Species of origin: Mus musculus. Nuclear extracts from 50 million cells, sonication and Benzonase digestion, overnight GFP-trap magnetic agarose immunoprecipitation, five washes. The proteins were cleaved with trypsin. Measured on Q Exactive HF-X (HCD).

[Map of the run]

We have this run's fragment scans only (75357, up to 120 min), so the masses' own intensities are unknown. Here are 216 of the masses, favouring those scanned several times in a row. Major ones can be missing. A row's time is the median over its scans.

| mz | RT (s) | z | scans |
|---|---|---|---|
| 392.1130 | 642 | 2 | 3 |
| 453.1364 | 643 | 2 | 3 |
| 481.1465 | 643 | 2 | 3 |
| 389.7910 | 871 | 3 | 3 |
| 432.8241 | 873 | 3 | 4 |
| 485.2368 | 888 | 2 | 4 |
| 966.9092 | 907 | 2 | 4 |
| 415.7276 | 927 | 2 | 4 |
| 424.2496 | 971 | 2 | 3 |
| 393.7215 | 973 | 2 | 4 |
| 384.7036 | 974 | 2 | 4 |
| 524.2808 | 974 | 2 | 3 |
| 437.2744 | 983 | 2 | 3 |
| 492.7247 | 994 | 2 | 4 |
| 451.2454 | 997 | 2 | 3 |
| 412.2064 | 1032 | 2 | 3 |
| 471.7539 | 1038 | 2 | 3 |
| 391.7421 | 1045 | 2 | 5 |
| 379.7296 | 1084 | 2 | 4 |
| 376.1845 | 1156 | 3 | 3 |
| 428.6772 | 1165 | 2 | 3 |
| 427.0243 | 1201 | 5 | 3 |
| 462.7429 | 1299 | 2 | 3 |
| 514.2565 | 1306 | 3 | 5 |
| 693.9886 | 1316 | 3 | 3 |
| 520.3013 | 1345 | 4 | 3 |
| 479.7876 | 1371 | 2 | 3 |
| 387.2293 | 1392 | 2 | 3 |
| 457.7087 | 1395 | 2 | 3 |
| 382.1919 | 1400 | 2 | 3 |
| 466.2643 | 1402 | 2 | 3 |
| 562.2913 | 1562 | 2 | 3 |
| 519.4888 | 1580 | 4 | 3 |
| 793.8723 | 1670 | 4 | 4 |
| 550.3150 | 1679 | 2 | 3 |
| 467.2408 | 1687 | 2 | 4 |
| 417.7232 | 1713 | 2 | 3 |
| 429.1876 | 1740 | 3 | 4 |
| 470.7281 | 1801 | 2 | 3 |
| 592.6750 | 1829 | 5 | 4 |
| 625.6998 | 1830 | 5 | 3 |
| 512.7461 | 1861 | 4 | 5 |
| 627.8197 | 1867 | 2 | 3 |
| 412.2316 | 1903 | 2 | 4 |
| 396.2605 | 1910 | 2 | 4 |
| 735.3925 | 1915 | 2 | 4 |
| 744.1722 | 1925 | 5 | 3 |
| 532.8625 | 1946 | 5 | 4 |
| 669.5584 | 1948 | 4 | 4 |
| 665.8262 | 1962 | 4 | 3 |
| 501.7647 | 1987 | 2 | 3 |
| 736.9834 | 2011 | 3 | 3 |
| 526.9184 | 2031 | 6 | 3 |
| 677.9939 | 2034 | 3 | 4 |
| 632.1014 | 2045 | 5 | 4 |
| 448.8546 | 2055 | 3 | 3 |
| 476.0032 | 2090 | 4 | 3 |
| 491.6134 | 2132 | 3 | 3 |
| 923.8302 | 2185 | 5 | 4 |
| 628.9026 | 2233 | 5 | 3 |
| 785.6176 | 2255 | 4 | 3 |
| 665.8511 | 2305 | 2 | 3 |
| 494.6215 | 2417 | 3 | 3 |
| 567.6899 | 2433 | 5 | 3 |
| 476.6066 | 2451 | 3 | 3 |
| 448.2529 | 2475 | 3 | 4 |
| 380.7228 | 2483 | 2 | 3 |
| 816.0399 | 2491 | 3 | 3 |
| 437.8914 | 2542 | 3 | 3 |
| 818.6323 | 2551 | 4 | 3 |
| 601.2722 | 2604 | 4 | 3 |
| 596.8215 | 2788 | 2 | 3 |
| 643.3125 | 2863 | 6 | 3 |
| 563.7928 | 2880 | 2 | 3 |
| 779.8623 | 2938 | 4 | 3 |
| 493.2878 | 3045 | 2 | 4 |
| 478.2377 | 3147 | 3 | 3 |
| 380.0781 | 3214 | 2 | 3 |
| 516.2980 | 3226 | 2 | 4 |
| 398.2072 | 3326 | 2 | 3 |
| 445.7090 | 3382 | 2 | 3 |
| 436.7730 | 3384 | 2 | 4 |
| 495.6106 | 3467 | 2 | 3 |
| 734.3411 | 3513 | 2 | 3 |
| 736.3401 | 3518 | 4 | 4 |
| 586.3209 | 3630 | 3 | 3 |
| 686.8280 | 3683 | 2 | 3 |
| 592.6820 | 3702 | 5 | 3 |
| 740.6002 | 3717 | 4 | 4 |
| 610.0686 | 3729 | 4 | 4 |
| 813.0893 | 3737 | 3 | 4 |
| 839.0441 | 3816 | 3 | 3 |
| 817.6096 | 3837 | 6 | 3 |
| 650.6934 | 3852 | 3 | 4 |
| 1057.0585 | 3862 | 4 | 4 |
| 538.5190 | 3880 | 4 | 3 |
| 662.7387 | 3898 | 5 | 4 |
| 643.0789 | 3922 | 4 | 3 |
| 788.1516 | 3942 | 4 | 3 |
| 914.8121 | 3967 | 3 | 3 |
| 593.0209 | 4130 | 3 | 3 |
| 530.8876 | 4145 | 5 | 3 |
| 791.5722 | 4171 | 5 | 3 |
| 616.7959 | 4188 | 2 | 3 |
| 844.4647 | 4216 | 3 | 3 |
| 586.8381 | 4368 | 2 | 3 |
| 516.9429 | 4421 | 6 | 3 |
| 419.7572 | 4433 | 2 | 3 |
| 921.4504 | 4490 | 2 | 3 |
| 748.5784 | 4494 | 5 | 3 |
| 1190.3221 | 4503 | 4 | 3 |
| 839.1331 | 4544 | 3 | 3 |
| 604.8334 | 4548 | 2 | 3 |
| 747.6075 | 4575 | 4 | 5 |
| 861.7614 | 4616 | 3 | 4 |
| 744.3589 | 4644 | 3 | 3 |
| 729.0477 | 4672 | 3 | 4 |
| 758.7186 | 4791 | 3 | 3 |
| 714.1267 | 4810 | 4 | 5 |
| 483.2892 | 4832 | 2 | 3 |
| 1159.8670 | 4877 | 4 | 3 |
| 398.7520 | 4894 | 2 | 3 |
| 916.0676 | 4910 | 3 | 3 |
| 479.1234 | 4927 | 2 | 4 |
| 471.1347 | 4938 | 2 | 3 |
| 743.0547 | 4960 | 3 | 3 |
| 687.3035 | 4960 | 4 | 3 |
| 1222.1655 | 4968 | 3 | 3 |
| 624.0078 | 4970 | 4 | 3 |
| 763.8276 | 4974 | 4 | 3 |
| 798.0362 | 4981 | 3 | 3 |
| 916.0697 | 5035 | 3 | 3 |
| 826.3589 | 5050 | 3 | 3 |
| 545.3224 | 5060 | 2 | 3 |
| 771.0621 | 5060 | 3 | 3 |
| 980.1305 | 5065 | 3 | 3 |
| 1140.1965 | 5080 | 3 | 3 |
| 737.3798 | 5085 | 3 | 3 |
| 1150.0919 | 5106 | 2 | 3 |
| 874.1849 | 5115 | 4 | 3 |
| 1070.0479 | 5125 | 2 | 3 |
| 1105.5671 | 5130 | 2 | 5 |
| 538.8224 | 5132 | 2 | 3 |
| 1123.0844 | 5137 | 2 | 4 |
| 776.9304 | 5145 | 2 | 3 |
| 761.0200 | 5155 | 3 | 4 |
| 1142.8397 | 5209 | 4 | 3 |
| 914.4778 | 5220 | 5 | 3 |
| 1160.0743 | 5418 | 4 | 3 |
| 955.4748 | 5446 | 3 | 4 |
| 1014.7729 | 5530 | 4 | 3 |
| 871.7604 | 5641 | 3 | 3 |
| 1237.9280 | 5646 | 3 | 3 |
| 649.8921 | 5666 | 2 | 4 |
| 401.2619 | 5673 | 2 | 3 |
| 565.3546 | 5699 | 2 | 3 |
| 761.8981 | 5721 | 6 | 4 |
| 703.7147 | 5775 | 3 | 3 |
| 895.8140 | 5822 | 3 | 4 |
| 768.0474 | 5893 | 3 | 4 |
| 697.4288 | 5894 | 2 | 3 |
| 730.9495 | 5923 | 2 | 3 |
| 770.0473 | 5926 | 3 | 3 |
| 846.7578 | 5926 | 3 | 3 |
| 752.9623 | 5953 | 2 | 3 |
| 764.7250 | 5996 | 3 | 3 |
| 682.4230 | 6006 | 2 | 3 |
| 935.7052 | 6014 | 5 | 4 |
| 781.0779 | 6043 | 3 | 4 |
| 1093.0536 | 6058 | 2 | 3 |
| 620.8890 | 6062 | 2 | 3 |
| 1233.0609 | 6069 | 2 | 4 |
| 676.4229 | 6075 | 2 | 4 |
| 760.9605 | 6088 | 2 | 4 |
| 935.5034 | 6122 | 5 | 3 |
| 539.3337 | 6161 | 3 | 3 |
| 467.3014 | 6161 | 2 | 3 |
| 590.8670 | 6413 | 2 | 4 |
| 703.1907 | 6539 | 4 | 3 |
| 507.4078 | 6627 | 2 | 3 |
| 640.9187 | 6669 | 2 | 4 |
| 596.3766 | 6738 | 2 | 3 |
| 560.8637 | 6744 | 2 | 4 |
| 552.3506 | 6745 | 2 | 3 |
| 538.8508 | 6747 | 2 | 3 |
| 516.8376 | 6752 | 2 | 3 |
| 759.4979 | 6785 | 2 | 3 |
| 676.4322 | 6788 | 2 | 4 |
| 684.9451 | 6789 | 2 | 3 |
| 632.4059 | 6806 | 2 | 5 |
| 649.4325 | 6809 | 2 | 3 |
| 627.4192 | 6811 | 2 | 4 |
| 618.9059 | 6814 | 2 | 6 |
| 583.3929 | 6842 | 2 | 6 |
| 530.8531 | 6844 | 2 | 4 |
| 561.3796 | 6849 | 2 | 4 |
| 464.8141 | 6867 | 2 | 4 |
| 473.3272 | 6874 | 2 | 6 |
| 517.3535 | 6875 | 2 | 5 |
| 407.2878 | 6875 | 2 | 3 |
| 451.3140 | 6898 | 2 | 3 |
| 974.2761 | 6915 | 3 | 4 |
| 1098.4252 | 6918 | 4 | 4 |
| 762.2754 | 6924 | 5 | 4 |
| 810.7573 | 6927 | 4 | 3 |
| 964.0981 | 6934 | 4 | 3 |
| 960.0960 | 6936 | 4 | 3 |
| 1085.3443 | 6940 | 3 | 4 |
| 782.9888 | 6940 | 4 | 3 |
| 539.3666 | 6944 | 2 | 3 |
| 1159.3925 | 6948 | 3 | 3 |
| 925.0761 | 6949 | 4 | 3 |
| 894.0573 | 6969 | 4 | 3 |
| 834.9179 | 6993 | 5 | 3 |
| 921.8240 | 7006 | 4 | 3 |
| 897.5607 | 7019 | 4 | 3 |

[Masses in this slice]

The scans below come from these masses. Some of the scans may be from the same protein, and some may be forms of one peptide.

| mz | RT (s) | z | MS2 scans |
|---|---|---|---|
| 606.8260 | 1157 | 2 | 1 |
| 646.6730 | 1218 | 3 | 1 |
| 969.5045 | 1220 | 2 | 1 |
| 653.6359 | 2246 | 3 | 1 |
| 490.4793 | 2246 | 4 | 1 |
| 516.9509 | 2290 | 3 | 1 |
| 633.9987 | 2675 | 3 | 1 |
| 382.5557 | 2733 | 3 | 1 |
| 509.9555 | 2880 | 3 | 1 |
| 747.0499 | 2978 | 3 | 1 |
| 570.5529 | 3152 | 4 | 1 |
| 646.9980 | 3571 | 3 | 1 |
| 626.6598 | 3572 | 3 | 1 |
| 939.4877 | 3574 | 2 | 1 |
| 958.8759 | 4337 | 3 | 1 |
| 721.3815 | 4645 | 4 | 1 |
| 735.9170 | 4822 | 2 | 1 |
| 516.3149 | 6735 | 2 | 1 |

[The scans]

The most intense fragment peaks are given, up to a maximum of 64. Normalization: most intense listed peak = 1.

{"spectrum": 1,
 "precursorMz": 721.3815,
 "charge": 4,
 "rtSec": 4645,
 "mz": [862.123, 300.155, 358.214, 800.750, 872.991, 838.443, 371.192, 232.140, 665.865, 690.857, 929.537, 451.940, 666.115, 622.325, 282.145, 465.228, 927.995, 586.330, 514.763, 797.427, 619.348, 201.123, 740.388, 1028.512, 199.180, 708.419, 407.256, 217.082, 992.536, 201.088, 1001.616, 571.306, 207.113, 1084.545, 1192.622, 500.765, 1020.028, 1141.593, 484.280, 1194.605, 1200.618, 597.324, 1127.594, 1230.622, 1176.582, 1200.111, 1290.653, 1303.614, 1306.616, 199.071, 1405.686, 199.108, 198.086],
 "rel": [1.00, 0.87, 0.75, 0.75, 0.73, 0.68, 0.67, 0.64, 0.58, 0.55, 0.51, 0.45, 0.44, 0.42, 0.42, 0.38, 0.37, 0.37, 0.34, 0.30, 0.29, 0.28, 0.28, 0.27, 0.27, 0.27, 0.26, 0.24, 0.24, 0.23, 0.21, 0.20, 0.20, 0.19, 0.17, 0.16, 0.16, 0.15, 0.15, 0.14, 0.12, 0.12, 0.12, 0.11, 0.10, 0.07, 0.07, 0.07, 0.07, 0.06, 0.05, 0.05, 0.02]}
Potential peptides:
#1 (ac)-ASVALSEAEKVYIVHGVQEDLRVDGR (99%)
From: Exosome complex exonuclease RRP42 (Exosc7, Q9D0M0)
Peak identities: b3 = 300.155 | y6^2 = 358.214 | b4 = 371.192 | y2 = 232.140 | y12^2 = 690.857 | y11^2 = 622.325 | b3-18 = 282.145 | y16^2 = 927.995 | b10^2 = 514.763 | y13^2 = 740.388 | b10 = 1028.512 | b2 = 201.088 | b6 = 571.306 | b20^2 = 1084.545 | b5 = 484.280 | y21^2 isotope = 1200.618 | b11 = 1127.594 | y21^2 = 1200.111 | b12 = 1290.653

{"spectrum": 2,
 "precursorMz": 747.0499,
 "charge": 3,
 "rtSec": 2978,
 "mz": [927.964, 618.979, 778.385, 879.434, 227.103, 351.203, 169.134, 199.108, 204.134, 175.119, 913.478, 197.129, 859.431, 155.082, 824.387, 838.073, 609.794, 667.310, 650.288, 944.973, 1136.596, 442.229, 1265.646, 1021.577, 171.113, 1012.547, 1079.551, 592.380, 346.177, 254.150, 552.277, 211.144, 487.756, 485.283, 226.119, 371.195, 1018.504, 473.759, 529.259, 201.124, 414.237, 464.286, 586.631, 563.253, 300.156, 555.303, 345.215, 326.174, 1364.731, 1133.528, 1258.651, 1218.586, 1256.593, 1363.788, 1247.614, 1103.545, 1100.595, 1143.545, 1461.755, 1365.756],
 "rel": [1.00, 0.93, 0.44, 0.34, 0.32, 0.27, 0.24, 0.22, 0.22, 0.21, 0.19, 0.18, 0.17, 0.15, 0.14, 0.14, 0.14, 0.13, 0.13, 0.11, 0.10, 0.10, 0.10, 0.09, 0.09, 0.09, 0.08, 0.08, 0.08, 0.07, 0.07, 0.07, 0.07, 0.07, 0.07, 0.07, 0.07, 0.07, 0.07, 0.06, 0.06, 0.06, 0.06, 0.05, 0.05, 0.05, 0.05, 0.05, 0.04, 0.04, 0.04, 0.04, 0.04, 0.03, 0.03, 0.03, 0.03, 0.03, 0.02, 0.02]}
Potential peptides:
#1 SGRDFSKPVEDNISDKIFGK (99%)
From: Breast cancer type 1 susceptibility protein homolog (Brca1, P48754)
Peak identities: b7 = 778.385 | b16-18^2 = 879.434 | y3 = 351.203 | y2 = 204.134 | b15^2 = 824.387 | b11^2 = 609.794 | b6 = 650.288 | b17^2 = 944.973 | y10 = 1136.596 | y11 = 1265.646 | y9 = 1021.577 | y5 = 592.380 | b10^2 = 552.277 | b9^2 = 487.756 | b18^2 = 1018.504 | y4 = 464.286 | b5 = 563.253 | b11 = 1218.586 | y11-18 = 1247.614 | b10 = 1103.545 | y13 = 1461.755

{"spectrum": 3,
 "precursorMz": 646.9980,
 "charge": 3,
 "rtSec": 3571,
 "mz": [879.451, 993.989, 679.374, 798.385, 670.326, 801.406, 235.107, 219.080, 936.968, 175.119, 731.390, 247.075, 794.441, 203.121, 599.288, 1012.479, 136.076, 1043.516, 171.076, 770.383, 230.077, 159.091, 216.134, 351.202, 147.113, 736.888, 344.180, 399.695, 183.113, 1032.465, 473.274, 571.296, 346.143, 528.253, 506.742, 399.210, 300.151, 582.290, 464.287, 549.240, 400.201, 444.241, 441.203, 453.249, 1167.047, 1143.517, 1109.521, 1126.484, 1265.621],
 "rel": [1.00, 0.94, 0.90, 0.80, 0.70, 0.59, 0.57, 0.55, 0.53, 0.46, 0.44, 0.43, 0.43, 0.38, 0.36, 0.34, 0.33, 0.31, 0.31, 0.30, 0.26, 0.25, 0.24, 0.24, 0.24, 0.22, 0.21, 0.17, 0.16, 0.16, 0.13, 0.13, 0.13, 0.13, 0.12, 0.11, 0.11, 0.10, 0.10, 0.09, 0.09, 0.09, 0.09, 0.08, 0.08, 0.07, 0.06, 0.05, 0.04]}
Potential peptides:
#1 DFSKPVEDNISDKIFGK (90%)
From: Breast cancer type 1 susceptibility protein homolog (Brca1, P48754)
Peak identities: a2 = 235.107 | y13^2 = 731.390 | y7 = 794.441 | y3 = 351.202 | y1 = 147.113 | b9 = 1032.465 | y4 = 464.287

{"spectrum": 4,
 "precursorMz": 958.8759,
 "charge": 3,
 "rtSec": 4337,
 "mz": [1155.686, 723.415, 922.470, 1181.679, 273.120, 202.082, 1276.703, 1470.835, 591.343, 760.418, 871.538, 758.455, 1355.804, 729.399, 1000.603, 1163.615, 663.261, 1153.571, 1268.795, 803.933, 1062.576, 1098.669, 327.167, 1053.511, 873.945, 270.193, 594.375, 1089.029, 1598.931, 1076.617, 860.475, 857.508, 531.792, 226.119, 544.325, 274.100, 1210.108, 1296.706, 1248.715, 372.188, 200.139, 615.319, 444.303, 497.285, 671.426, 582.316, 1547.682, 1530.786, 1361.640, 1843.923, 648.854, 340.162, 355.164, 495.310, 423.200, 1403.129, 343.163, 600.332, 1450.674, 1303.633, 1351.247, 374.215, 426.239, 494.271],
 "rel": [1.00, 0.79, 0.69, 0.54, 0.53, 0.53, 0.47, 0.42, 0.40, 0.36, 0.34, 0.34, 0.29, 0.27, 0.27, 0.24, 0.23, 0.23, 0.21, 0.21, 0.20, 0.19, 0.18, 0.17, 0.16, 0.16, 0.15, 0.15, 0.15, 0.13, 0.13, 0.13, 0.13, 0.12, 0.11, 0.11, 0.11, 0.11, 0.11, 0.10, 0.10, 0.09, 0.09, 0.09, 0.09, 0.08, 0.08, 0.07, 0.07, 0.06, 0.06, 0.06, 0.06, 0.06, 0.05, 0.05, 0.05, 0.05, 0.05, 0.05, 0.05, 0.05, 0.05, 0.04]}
Potential peptides:
#1 RLPQVEPGNATLKDSLGVQLSNLGIVR (99%)
From: Breast cancer type 1 susceptibility protein homolog (Brca1, P48754)
Peak identities: y11 = 1155.686 | b6 = 723.415 | y23-18^2 = 1181.679 | internal-SN = 202.082 | b12 = 1276.703 | y14 = 1470.835 | b14^2 = 760.418 | y8 = 871.538 | y7 = 758.455 | y13 = 1355.804 | b11 = 1163.615 | b15^2 = 803.933 | b10 = 1062.576 | y10 = 1098.669 | b2 = 270.193 | b5 = 594.375 | y15 = 1598.931 | y21^2 = 1076.617 | b16^2 = 860.475 | b10^2 = 531.792 | internal-PQ = 226.119 | a12 = 1248.715 | internal-SNLG = 372.188 | y6 = 671.426 | b11^2 = 582.316 | internal-PGNA = 340.162 | b4 = 495.310 | y26-17^2 = 1351.247

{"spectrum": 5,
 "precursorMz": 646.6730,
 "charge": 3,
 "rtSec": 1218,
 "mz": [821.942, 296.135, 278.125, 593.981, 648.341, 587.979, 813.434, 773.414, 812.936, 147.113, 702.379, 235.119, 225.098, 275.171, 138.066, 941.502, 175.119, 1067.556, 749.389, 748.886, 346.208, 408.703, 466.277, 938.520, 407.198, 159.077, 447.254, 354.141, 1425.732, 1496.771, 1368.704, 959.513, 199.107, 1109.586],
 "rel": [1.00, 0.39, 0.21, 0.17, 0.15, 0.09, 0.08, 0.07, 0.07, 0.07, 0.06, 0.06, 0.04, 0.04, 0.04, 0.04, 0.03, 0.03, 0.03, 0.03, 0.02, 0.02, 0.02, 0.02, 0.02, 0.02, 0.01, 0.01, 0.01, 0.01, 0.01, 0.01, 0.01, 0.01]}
Potential peptides:
#1 SAHPTESLRKEPASTAGAK (99%)
From: Breast cancer type 1 susceptibility protein homolog (Brca1, P48754)
Peak identities: y16^2 = 821.942 | b3 = 296.135 | b3-18 = 278.125 | y17^3 = 593.981 | y16-17^2 = 813.434 | y15^2 = 773.414 | y16-18^2 = 812.936 | y1 = 147.113 | y8 = 702.379 | internal-HP = 235.119 | y3 = 275.171 | y10-18 = 941.502 | y4 = 346.208 | b2 = 159.077 | y5 = 447.254 | y10 = 959.513 | internal-PT = 199.107

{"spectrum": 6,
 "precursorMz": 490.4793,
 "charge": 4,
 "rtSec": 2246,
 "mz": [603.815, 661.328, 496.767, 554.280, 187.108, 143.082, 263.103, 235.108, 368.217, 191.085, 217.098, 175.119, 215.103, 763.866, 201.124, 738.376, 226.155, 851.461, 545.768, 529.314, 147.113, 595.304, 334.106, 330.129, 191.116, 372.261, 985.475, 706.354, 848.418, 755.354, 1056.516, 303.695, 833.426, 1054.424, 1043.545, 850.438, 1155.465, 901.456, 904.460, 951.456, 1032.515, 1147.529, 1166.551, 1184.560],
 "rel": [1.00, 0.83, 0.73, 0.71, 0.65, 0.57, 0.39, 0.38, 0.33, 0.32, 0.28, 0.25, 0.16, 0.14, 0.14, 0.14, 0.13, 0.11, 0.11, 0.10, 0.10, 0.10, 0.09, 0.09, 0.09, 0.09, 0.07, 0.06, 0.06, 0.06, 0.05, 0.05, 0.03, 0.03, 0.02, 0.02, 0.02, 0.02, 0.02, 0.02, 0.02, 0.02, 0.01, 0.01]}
Potential peptides:
#1 SMDVDLNQAHMEDTPKK (90%)
From: Maternal embryonic leucine zipper kinase (Melk, Q61846)
Peak identities: a2 = 191.085 | y13^2 = 763.866 | y1 = 147.113 | b3 = 334.106 | y3 = 372.261 | y8 = 985.475 | y12^2 = 706.354 | y7 = 848.418 | y13-17^2 = 755.354 | y9 = 1056.516 | y10-18 = 1166.551 | y10 = 1184.560

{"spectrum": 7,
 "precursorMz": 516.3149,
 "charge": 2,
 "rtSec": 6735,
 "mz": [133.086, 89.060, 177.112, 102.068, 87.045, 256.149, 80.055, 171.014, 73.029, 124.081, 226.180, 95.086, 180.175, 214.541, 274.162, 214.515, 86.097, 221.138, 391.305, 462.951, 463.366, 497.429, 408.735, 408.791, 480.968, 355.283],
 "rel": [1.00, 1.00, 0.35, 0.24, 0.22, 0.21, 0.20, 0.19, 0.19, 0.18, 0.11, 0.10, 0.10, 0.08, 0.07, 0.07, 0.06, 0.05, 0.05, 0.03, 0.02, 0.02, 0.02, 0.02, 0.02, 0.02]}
Potential peptides: no confident match

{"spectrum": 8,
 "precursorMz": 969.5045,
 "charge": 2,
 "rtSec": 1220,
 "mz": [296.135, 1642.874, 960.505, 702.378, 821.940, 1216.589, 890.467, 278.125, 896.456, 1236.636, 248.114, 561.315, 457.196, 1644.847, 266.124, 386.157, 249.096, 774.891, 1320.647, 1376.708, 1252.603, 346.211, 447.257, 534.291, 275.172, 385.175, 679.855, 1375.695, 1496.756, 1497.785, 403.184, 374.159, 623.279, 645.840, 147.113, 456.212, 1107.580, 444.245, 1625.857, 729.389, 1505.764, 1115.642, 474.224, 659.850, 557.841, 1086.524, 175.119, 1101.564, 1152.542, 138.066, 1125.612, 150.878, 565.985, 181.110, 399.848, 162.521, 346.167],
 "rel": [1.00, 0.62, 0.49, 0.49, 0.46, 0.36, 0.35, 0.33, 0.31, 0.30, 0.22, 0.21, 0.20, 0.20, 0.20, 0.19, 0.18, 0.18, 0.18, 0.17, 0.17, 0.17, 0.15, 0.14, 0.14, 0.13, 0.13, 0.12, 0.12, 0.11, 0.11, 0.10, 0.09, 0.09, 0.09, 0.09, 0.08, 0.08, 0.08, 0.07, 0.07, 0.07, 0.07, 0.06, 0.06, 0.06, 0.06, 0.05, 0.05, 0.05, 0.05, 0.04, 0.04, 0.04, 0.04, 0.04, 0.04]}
The same neutral mass as scan 5, at another charge and at about the same time. Shared peaks include that scan's b3, y1, y3, y4, y5, y8 and y16^2.
Potential peptides:
#1 SAHPTESLRKEPASTAGAK (99%)
From: Breast cancer type 1 susceptibility protein homolog (Brca1, P48754)
Peak identities: b3 = 296.135 | y16 = 1642.874 | precursor-18^2 = 960.505 | y8 = 702.378 | y16^2 = 821.940 | y17^2 = 890.467 | b3-18 = 278.125 | b18^2 = 896.456 | b11 = 1236.636 | y4 = 346.211 | y5 = 447.257 | y6 = 534.291 | y3 = 275.172 | internal-EPAS = 385.175 | b6 = 623.279 | y1 = 147.113 | b10 = 1107.580 | y16-17 = 1625.857

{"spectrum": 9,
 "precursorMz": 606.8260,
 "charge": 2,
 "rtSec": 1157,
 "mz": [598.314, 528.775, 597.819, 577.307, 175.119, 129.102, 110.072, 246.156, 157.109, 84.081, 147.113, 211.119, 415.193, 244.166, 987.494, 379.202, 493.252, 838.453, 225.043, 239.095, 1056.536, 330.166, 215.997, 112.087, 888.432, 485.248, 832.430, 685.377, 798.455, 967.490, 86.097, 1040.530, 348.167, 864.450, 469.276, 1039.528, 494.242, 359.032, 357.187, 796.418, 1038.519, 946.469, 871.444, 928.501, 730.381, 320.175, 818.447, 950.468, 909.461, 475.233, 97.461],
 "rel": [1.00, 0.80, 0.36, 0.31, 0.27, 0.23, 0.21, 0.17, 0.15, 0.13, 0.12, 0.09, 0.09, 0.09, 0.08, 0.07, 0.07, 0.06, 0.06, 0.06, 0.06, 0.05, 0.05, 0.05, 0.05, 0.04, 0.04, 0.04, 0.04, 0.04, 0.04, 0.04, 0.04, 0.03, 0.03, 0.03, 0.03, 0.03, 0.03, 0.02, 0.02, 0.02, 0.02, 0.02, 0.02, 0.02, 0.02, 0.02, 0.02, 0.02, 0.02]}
Potential peptides:
#1 REEIPGREAR (99%)
From: Gamma-taxilin (Txlng, Q8BHN1)
Peak identities: precursor-17^2 = 598.314 | y9^2 = 528.775 | precursor-18^2 = 597.819 | y1 = 175.119 | y2 = 246.156 | y1-18 = 157.109 | b3 = 415.193 | b7 = 838.453 | y9 = 1056.536 | R-17 immonium = 112.087 | y6 = 685.377 | y7 = 798.455 | b8 = 967.490 | L/I immonium = 86.097 | y9-17 isotope = 1040.530 | y9-17 = 1039.528 | y3-18 = 357.187 | b9 = 1038.519 | b8-17 = 950.468

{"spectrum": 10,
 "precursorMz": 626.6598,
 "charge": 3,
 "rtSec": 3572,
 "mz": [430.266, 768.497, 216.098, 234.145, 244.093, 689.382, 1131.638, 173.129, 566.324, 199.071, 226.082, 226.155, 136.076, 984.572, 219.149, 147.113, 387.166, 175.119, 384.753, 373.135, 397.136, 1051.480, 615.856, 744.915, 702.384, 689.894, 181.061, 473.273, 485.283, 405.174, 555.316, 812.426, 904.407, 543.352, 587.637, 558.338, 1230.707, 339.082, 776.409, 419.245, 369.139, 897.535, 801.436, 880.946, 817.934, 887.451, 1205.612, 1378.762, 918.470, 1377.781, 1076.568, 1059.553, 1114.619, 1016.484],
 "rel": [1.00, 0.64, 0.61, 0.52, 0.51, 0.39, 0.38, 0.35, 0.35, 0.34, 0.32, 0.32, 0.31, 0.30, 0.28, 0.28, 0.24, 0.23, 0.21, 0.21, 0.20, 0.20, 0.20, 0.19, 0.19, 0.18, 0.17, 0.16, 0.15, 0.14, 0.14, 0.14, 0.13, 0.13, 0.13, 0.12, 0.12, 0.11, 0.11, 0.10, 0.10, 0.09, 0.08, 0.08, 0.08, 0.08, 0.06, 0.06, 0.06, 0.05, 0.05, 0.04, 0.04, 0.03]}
Potential peptides:
#1 NEEQFVFSEPKIPVSK (99%)
From: Maternal embryonic leucine zipper kinase (Melk, Q61846)
Peak identities: y4 = 430.266 | y7 = 768.497 | a2 = 216.098 | y2 = 234.145 | b2 = 244.093 | y10 = 1131.638 | y10^2 = 566.324 | b2-18 = 226.082 | internal-PK = 226.155 | y9 = 984.572 | y1 = 147.113 | internal-EQF-18 = 387.166 | y7^2 = 384.753 | b3 = 373.135 | y11^2 = 615.856 | y13-17^2 = 744.915 | internal-EQF = 405.174 | y5 = 543.352 | y11 = 1230.707 | y8 = 897.535 | y14^2 = 817.934 | y12 = 1377.781 | y10-17 = 1114.619

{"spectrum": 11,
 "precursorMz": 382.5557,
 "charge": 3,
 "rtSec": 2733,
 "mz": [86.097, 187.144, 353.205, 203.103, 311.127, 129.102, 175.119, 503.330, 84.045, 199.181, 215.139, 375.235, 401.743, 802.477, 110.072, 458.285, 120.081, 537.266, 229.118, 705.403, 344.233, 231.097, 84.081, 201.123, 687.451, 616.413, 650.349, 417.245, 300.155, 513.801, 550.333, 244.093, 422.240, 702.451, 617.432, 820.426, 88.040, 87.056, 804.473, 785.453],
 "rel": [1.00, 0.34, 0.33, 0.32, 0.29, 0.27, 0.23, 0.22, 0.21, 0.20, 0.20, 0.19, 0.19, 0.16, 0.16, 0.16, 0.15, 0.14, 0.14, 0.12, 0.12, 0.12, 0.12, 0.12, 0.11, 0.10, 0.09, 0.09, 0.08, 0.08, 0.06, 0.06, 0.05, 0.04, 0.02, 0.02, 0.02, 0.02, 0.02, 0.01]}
Potential peptides:
#1 TEIDALKSLR (99%)
From: Maternal embryonic leucine zipper kinase (Melk, Q61846)
Peak identities: L/I immonium = 86.097 | a2 = 203.103 | y1 = 175.119 | y4 = 503.330 | E-18 immonium = 84.045 | y3 = 375.235 | y7^2 = 401.743 | y7 = 802.477 | y8^2 = 458.285 | internal-ID = 229.118 | y6^2 = 344.233 | b2 = 231.097 | K-17 immonium = 84.081 | internal-SL = 201.123 | y6 = 687.451 | y5 = 616.413 | internal-IDA = 300.155 | y9-18^2 = 513.801 | D immonium = 88.040 | y7-17 = 785.453

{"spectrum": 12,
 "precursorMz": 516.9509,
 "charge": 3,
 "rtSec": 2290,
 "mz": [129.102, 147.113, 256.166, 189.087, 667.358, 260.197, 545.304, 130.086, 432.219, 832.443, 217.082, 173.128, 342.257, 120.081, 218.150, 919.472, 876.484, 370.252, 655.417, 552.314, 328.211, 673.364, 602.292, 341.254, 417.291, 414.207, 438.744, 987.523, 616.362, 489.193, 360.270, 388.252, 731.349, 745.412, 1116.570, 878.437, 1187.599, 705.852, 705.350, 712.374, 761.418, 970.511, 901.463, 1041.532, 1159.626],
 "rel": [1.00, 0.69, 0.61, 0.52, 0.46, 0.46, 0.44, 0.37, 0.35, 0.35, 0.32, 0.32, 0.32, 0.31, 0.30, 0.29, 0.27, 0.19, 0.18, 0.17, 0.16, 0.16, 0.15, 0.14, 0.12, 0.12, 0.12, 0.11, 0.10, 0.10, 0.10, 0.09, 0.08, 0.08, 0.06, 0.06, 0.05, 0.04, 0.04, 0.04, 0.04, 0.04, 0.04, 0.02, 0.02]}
Potential peptides:
#1 RSTSLQPEDFIKK (90%)
From: Breast cancer type 1 susceptibility protein homolog (Brca1, P48754)
Peak identities: y1-18 = 129.102 | y1 = 147.113 | b5 = 545.304 | y1-17 = 130.086 | b4 = 432.219 | F immonium = 120.081 | y7 = 876.484 | b6 = 673.364 | b4-18 = 414.207 | y7^2 = 438.744 | y8-17 = 987.523 | y6-18 = 761.418

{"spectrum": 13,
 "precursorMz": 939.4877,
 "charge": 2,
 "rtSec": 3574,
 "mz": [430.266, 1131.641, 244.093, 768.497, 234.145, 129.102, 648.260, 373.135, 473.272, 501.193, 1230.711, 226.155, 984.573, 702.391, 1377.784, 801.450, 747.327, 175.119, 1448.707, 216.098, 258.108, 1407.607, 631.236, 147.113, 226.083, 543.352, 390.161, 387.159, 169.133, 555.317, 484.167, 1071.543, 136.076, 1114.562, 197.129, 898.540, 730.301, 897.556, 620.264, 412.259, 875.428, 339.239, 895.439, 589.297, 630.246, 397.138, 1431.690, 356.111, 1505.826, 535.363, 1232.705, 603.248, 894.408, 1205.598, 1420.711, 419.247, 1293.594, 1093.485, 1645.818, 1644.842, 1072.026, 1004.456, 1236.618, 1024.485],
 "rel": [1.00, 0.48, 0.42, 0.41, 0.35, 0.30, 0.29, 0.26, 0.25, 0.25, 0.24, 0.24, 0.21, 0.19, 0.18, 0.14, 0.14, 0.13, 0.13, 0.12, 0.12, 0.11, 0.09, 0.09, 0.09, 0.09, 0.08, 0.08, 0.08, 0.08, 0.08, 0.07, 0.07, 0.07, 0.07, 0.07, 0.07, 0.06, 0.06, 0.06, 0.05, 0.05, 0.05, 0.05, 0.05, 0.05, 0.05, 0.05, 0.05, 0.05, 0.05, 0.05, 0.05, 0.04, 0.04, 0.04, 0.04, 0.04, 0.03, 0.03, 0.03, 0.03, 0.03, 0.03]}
Same neutral mass as scan 10, in a different charge state and at about the same time. Recurring here: scan 10's y2, y4, y5, y7, y9, y10, y11 and y12.
Potential peptides:
#1 NEEQFVFSEPKIPVSK (99%)
From: Maternal embryonic leucine zipper kinase (Melk, Q61846)
Peak identities: y4 = 430.266 | y10 = 1131.641 | b2 = 244.093 | y7 = 768.497 | y2 = 234.145 | y1-18 = 129.102 | b5 = 648.260 | b3 = 373.135 | b4 = 501.193 | y11 = 1230.711 | internal-PK = 226.155 | y9 = 984.573 | y12 = 1377.784 | b6 = 747.327 | b12 = 1448.707 | a2 = 216.098 | internal-EQ = 258.108 | b5-17 = 631.236 | y1 = 147.113 | b2-18 = 226.083 | y5 = 543.352 | internal-PV-28 = 169.133 | b4-17 = 484.167 | internal-PV = 197.129 | b6-17 = 730.301 | a5 = 620.264 | y4-18 = 412.259 | internal-PKI = 339.239 | b5-18 = 630.246 | b12-17 = 1431.690 | b3-17 = 356.111 | y13 = 1505.826 | internal-PKIPV = 535.363 | b7 = 894.408 | a12 = 1420.711 | b14 = 1644.842

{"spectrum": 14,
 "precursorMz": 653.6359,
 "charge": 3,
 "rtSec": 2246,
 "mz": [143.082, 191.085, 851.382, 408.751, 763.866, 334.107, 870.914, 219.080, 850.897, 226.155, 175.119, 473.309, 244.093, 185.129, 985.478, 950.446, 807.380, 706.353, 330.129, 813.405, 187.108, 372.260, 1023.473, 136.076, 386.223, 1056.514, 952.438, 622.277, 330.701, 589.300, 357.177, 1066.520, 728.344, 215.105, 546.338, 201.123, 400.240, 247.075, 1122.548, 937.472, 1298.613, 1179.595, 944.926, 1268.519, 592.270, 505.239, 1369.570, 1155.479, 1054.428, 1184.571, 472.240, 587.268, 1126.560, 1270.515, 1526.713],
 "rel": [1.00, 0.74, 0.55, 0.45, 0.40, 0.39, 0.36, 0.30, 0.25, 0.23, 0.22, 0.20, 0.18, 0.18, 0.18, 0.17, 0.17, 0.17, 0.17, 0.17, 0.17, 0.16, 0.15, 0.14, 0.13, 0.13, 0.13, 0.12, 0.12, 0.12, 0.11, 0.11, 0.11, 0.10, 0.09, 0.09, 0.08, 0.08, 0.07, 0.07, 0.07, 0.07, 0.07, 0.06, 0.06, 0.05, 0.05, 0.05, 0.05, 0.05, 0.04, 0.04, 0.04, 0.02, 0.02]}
The same neutral mass as scan 6, at another charge and at about the same time. The peaks in common include that scan's b3, y3, y8, y9, y10, y12^2 and y13^2.
Potential peptides:
#1 SMDVDLNQAHMEDTPKK (99%)
From: Maternal embryonic leucine zipper kinase (Melk, Q61846)
Peak identities: a2 = 191.085 | y13^2 = 763.866 | b3 = 334.107 | y15^2 = 870.914 | b2 = 219.080 | y4 = 473.309 | y8 = 985.478 | y12^2 = 706.353 | internal-DVD = 330.129 | y14^2 = 813.405 | y3 = 372.260 | y9 = 1056.514 | y11 = 1298.613 | y10 = 1184.571 | y13 = 1526.713

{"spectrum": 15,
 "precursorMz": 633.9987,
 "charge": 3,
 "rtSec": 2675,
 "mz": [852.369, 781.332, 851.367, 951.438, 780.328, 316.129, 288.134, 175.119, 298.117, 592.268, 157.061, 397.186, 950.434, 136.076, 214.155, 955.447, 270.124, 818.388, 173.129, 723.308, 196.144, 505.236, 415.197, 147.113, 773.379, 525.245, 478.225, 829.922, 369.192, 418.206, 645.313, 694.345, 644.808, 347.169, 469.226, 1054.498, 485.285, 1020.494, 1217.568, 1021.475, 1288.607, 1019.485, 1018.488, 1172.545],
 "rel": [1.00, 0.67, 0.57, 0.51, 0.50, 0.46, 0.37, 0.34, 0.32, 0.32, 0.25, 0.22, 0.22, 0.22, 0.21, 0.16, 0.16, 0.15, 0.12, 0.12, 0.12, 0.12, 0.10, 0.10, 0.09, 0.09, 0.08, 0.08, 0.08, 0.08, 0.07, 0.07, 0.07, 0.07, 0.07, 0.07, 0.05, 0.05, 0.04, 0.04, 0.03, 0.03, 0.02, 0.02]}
Potential peptides:
#1 QILSAVAYVHSQGYAHR (99%)
From: Maternal embryonic leucine zipper kinase (Melk, Q61846)
Peak identities: y1 = 175.119 | Y immonium = 136.076 | a2 = 214.155 | y8 = 955.447 | y7 = 818.388 | y14^2 = 773.379 | y8^2 = 478.225 | y15^2 = 829.922 | y11^2 isotope = 645.313 | y12^2 = 694.345 | y11^2 = 644.808 | y8-18^2 = 469.226 | y9 = 1054.498 | y10 = 1217.568 | y11 = 1288.607

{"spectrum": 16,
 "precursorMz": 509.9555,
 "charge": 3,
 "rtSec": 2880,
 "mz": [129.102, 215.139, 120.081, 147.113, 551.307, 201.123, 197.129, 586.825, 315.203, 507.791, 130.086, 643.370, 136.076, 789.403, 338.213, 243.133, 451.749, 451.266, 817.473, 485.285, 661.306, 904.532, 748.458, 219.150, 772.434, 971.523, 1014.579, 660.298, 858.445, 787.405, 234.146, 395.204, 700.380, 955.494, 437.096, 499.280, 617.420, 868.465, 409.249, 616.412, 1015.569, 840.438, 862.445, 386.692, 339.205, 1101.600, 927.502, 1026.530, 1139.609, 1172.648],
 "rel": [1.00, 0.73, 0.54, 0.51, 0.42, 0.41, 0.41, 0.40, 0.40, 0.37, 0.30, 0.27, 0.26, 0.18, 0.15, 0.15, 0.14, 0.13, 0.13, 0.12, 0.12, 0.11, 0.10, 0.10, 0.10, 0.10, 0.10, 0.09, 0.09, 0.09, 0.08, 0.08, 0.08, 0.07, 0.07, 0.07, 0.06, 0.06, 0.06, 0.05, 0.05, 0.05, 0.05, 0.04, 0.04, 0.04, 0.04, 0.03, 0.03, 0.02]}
Potential peptides:
#1 EILASPTRFPTPAK (99%)
From: a variant or close relative of Maternal embryonic leucine zipper kinase (Melk, Q61846)
Peak identities: y1-18 = 129.102 | a2 = 215.139 | F immonium = 120.081 | y1 = 147.113 | y10^2 = 551.307 | y2-17 = 201.123 | y11^2 = 586.825 | y3 = 315.203 | y9^2 = 507.791 | y1-17 = 130.086 | y12^2 = 643.370 | b3-18 = 338.213 | b2 = 243.133 | y9 = 1014.579 | internal-PTRFPT = 700.380 | b9-18^2 = 499.280 | b4-18 = 409.249 | b9 = 1015.569 | y10 = 1101.600 | y11 = 1172.648

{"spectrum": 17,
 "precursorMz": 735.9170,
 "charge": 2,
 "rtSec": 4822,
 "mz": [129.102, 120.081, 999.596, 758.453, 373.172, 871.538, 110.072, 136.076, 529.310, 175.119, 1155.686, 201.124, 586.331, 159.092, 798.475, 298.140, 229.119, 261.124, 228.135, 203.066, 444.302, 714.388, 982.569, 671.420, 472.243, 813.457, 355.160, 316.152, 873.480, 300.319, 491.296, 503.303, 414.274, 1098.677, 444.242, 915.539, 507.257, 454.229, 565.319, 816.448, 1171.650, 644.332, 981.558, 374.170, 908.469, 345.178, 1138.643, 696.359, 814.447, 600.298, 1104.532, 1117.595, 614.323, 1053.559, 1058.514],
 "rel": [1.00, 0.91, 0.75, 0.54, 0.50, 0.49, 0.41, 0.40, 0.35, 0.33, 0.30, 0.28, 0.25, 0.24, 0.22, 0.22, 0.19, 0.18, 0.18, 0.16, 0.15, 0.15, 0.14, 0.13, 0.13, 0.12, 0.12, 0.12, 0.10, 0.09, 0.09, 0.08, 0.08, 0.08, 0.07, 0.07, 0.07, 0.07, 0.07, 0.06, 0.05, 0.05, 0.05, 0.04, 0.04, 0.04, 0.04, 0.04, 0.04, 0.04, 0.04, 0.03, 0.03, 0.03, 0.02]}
Against scan 4, the neutral mass is about 1403.79 Da lighter. Recurring here: scan 4's y6, y7, y8 and y11.
Potential peptides:
#1 DSLGVQLSNLGIVR (99%)
From: Breast cancer type 1 susceptibility protein homolog (Brca1, P48754)
Peak identities: y9 = 999.596 | y7 = 758.453 | b4 = 373.172 | y8 = 871.538 | y1 = 175.119 | y11 = 1155.686 | internal-SL = 201.124 | b3-18 = 298.140 | internal-VQ = 228.135 | b2 = 203.066 | y9-17 = 982.569 | y6 = 671.420 | b5 = 472.243 | b4-18 = 355.160 | b3 = 316.152 | y9-18^2 = 491.296 | b5-18 = 454.229 | a4 = 345.178 | b7-17 = 696.359 | b6 = 600.298

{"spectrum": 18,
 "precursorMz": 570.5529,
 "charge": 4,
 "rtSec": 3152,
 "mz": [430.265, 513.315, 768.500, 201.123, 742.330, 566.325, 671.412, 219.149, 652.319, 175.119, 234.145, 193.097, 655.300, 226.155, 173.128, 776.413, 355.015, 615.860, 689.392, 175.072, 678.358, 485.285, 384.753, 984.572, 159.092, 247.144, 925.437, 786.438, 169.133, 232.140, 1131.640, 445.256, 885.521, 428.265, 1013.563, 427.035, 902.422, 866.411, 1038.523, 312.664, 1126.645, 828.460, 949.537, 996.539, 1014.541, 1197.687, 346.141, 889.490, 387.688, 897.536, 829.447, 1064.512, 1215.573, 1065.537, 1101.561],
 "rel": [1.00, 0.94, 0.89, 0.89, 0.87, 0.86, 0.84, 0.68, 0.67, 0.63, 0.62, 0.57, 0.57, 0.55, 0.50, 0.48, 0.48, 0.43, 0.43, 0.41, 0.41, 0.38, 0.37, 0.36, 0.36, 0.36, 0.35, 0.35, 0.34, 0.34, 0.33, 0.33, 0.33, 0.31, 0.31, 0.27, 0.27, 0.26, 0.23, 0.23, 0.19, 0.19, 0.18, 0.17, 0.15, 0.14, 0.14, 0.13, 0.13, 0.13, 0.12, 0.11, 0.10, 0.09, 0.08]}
Relative to scan 13, this peptide measures about 401.22 Da heavier. Shared peaks include scan 13's y2, y4, y7, y9 and y10. Shifted by that mass: scan 13's b4 to 902.422 (b8 here).
Potential peptides:
#1 SSVKNEEQFVFSEPKIPVSK (99%)
From: Maternal embryonic leucine zipper kinase (Melk, Q61846)
Peak identities: y4 = 430.265 | y7 = 768.500 | y10^2 = 566.325 | y2 = 234.145 | y11^2 = 615.860 | y12^2 = 689.392 | b2 = 175.072 | y7^2 = 384.753 | y9 = 984.572 | y10 = 1131.640 | b8 = 902.422 | b7^2 = 387.688 | y8 = 897.536

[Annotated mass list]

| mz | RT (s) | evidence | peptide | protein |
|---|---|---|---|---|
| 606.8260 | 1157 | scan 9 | REEIPGREAR | Txlng |
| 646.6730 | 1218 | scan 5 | SAHPTESLRKEPASTAGAK | Brca1 |
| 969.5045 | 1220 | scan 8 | SAHPTESLRKEPASTAGAK | Brca1 |
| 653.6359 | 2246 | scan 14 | SMDVDLNQAHMEDTPKK | Melk |
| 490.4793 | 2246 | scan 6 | SMDVDLNQAHMEDTPKK | Melk |
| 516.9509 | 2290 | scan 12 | RSTSLQPEDFIKK | Brca1 |
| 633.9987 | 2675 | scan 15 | QILSAVAYVHSQGYAHR | Melk |
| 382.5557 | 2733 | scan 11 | TEIDALKSLR | Melk |
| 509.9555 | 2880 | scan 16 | EILASPTRFPTPAK | a variant or close relative of Melk |
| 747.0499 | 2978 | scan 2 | SGRDFSKPVEDNISDKIFGK | Brca1 |
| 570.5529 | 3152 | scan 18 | SSVKNEEQFVFSEPKIPVSK | Melk |
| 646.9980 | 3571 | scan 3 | DFSKPVEDNISDKIFGK | Brca1 |
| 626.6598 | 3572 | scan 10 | NEEQFVFSEPKIPVSK | Melk |
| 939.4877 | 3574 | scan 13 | NEEQFVFSEPKIPVSK | Melk |
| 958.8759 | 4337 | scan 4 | RLPQVEPGNATLKDSLGVQLSNLGIVR | Brca1 |
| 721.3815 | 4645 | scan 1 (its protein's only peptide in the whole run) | (ac)-ASVALSEAEKVYIVHGVQEDLRVDGR | Exosc7 (rests on one peptide) |
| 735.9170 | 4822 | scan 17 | DSLGVQLSNLGIVR | Brca1 |
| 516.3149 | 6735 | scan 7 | unknown | - |

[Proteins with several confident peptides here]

- Scans 2, 3, 4, 5, 8, 12 and 17: 6 peptides of Breast cancer type 1 susceptibility protein homolog (Brca1, P48754). These scans cover residues 136-162, 441-460, 501-513 and 561-579 of its 1812 residues.
- Scans 6, 10, 11, 13, 14, 15, 16 and 18: 6 peptides of Maternal embryonic leucine zipper kinase (Melk, Q61846) or of its close relatives.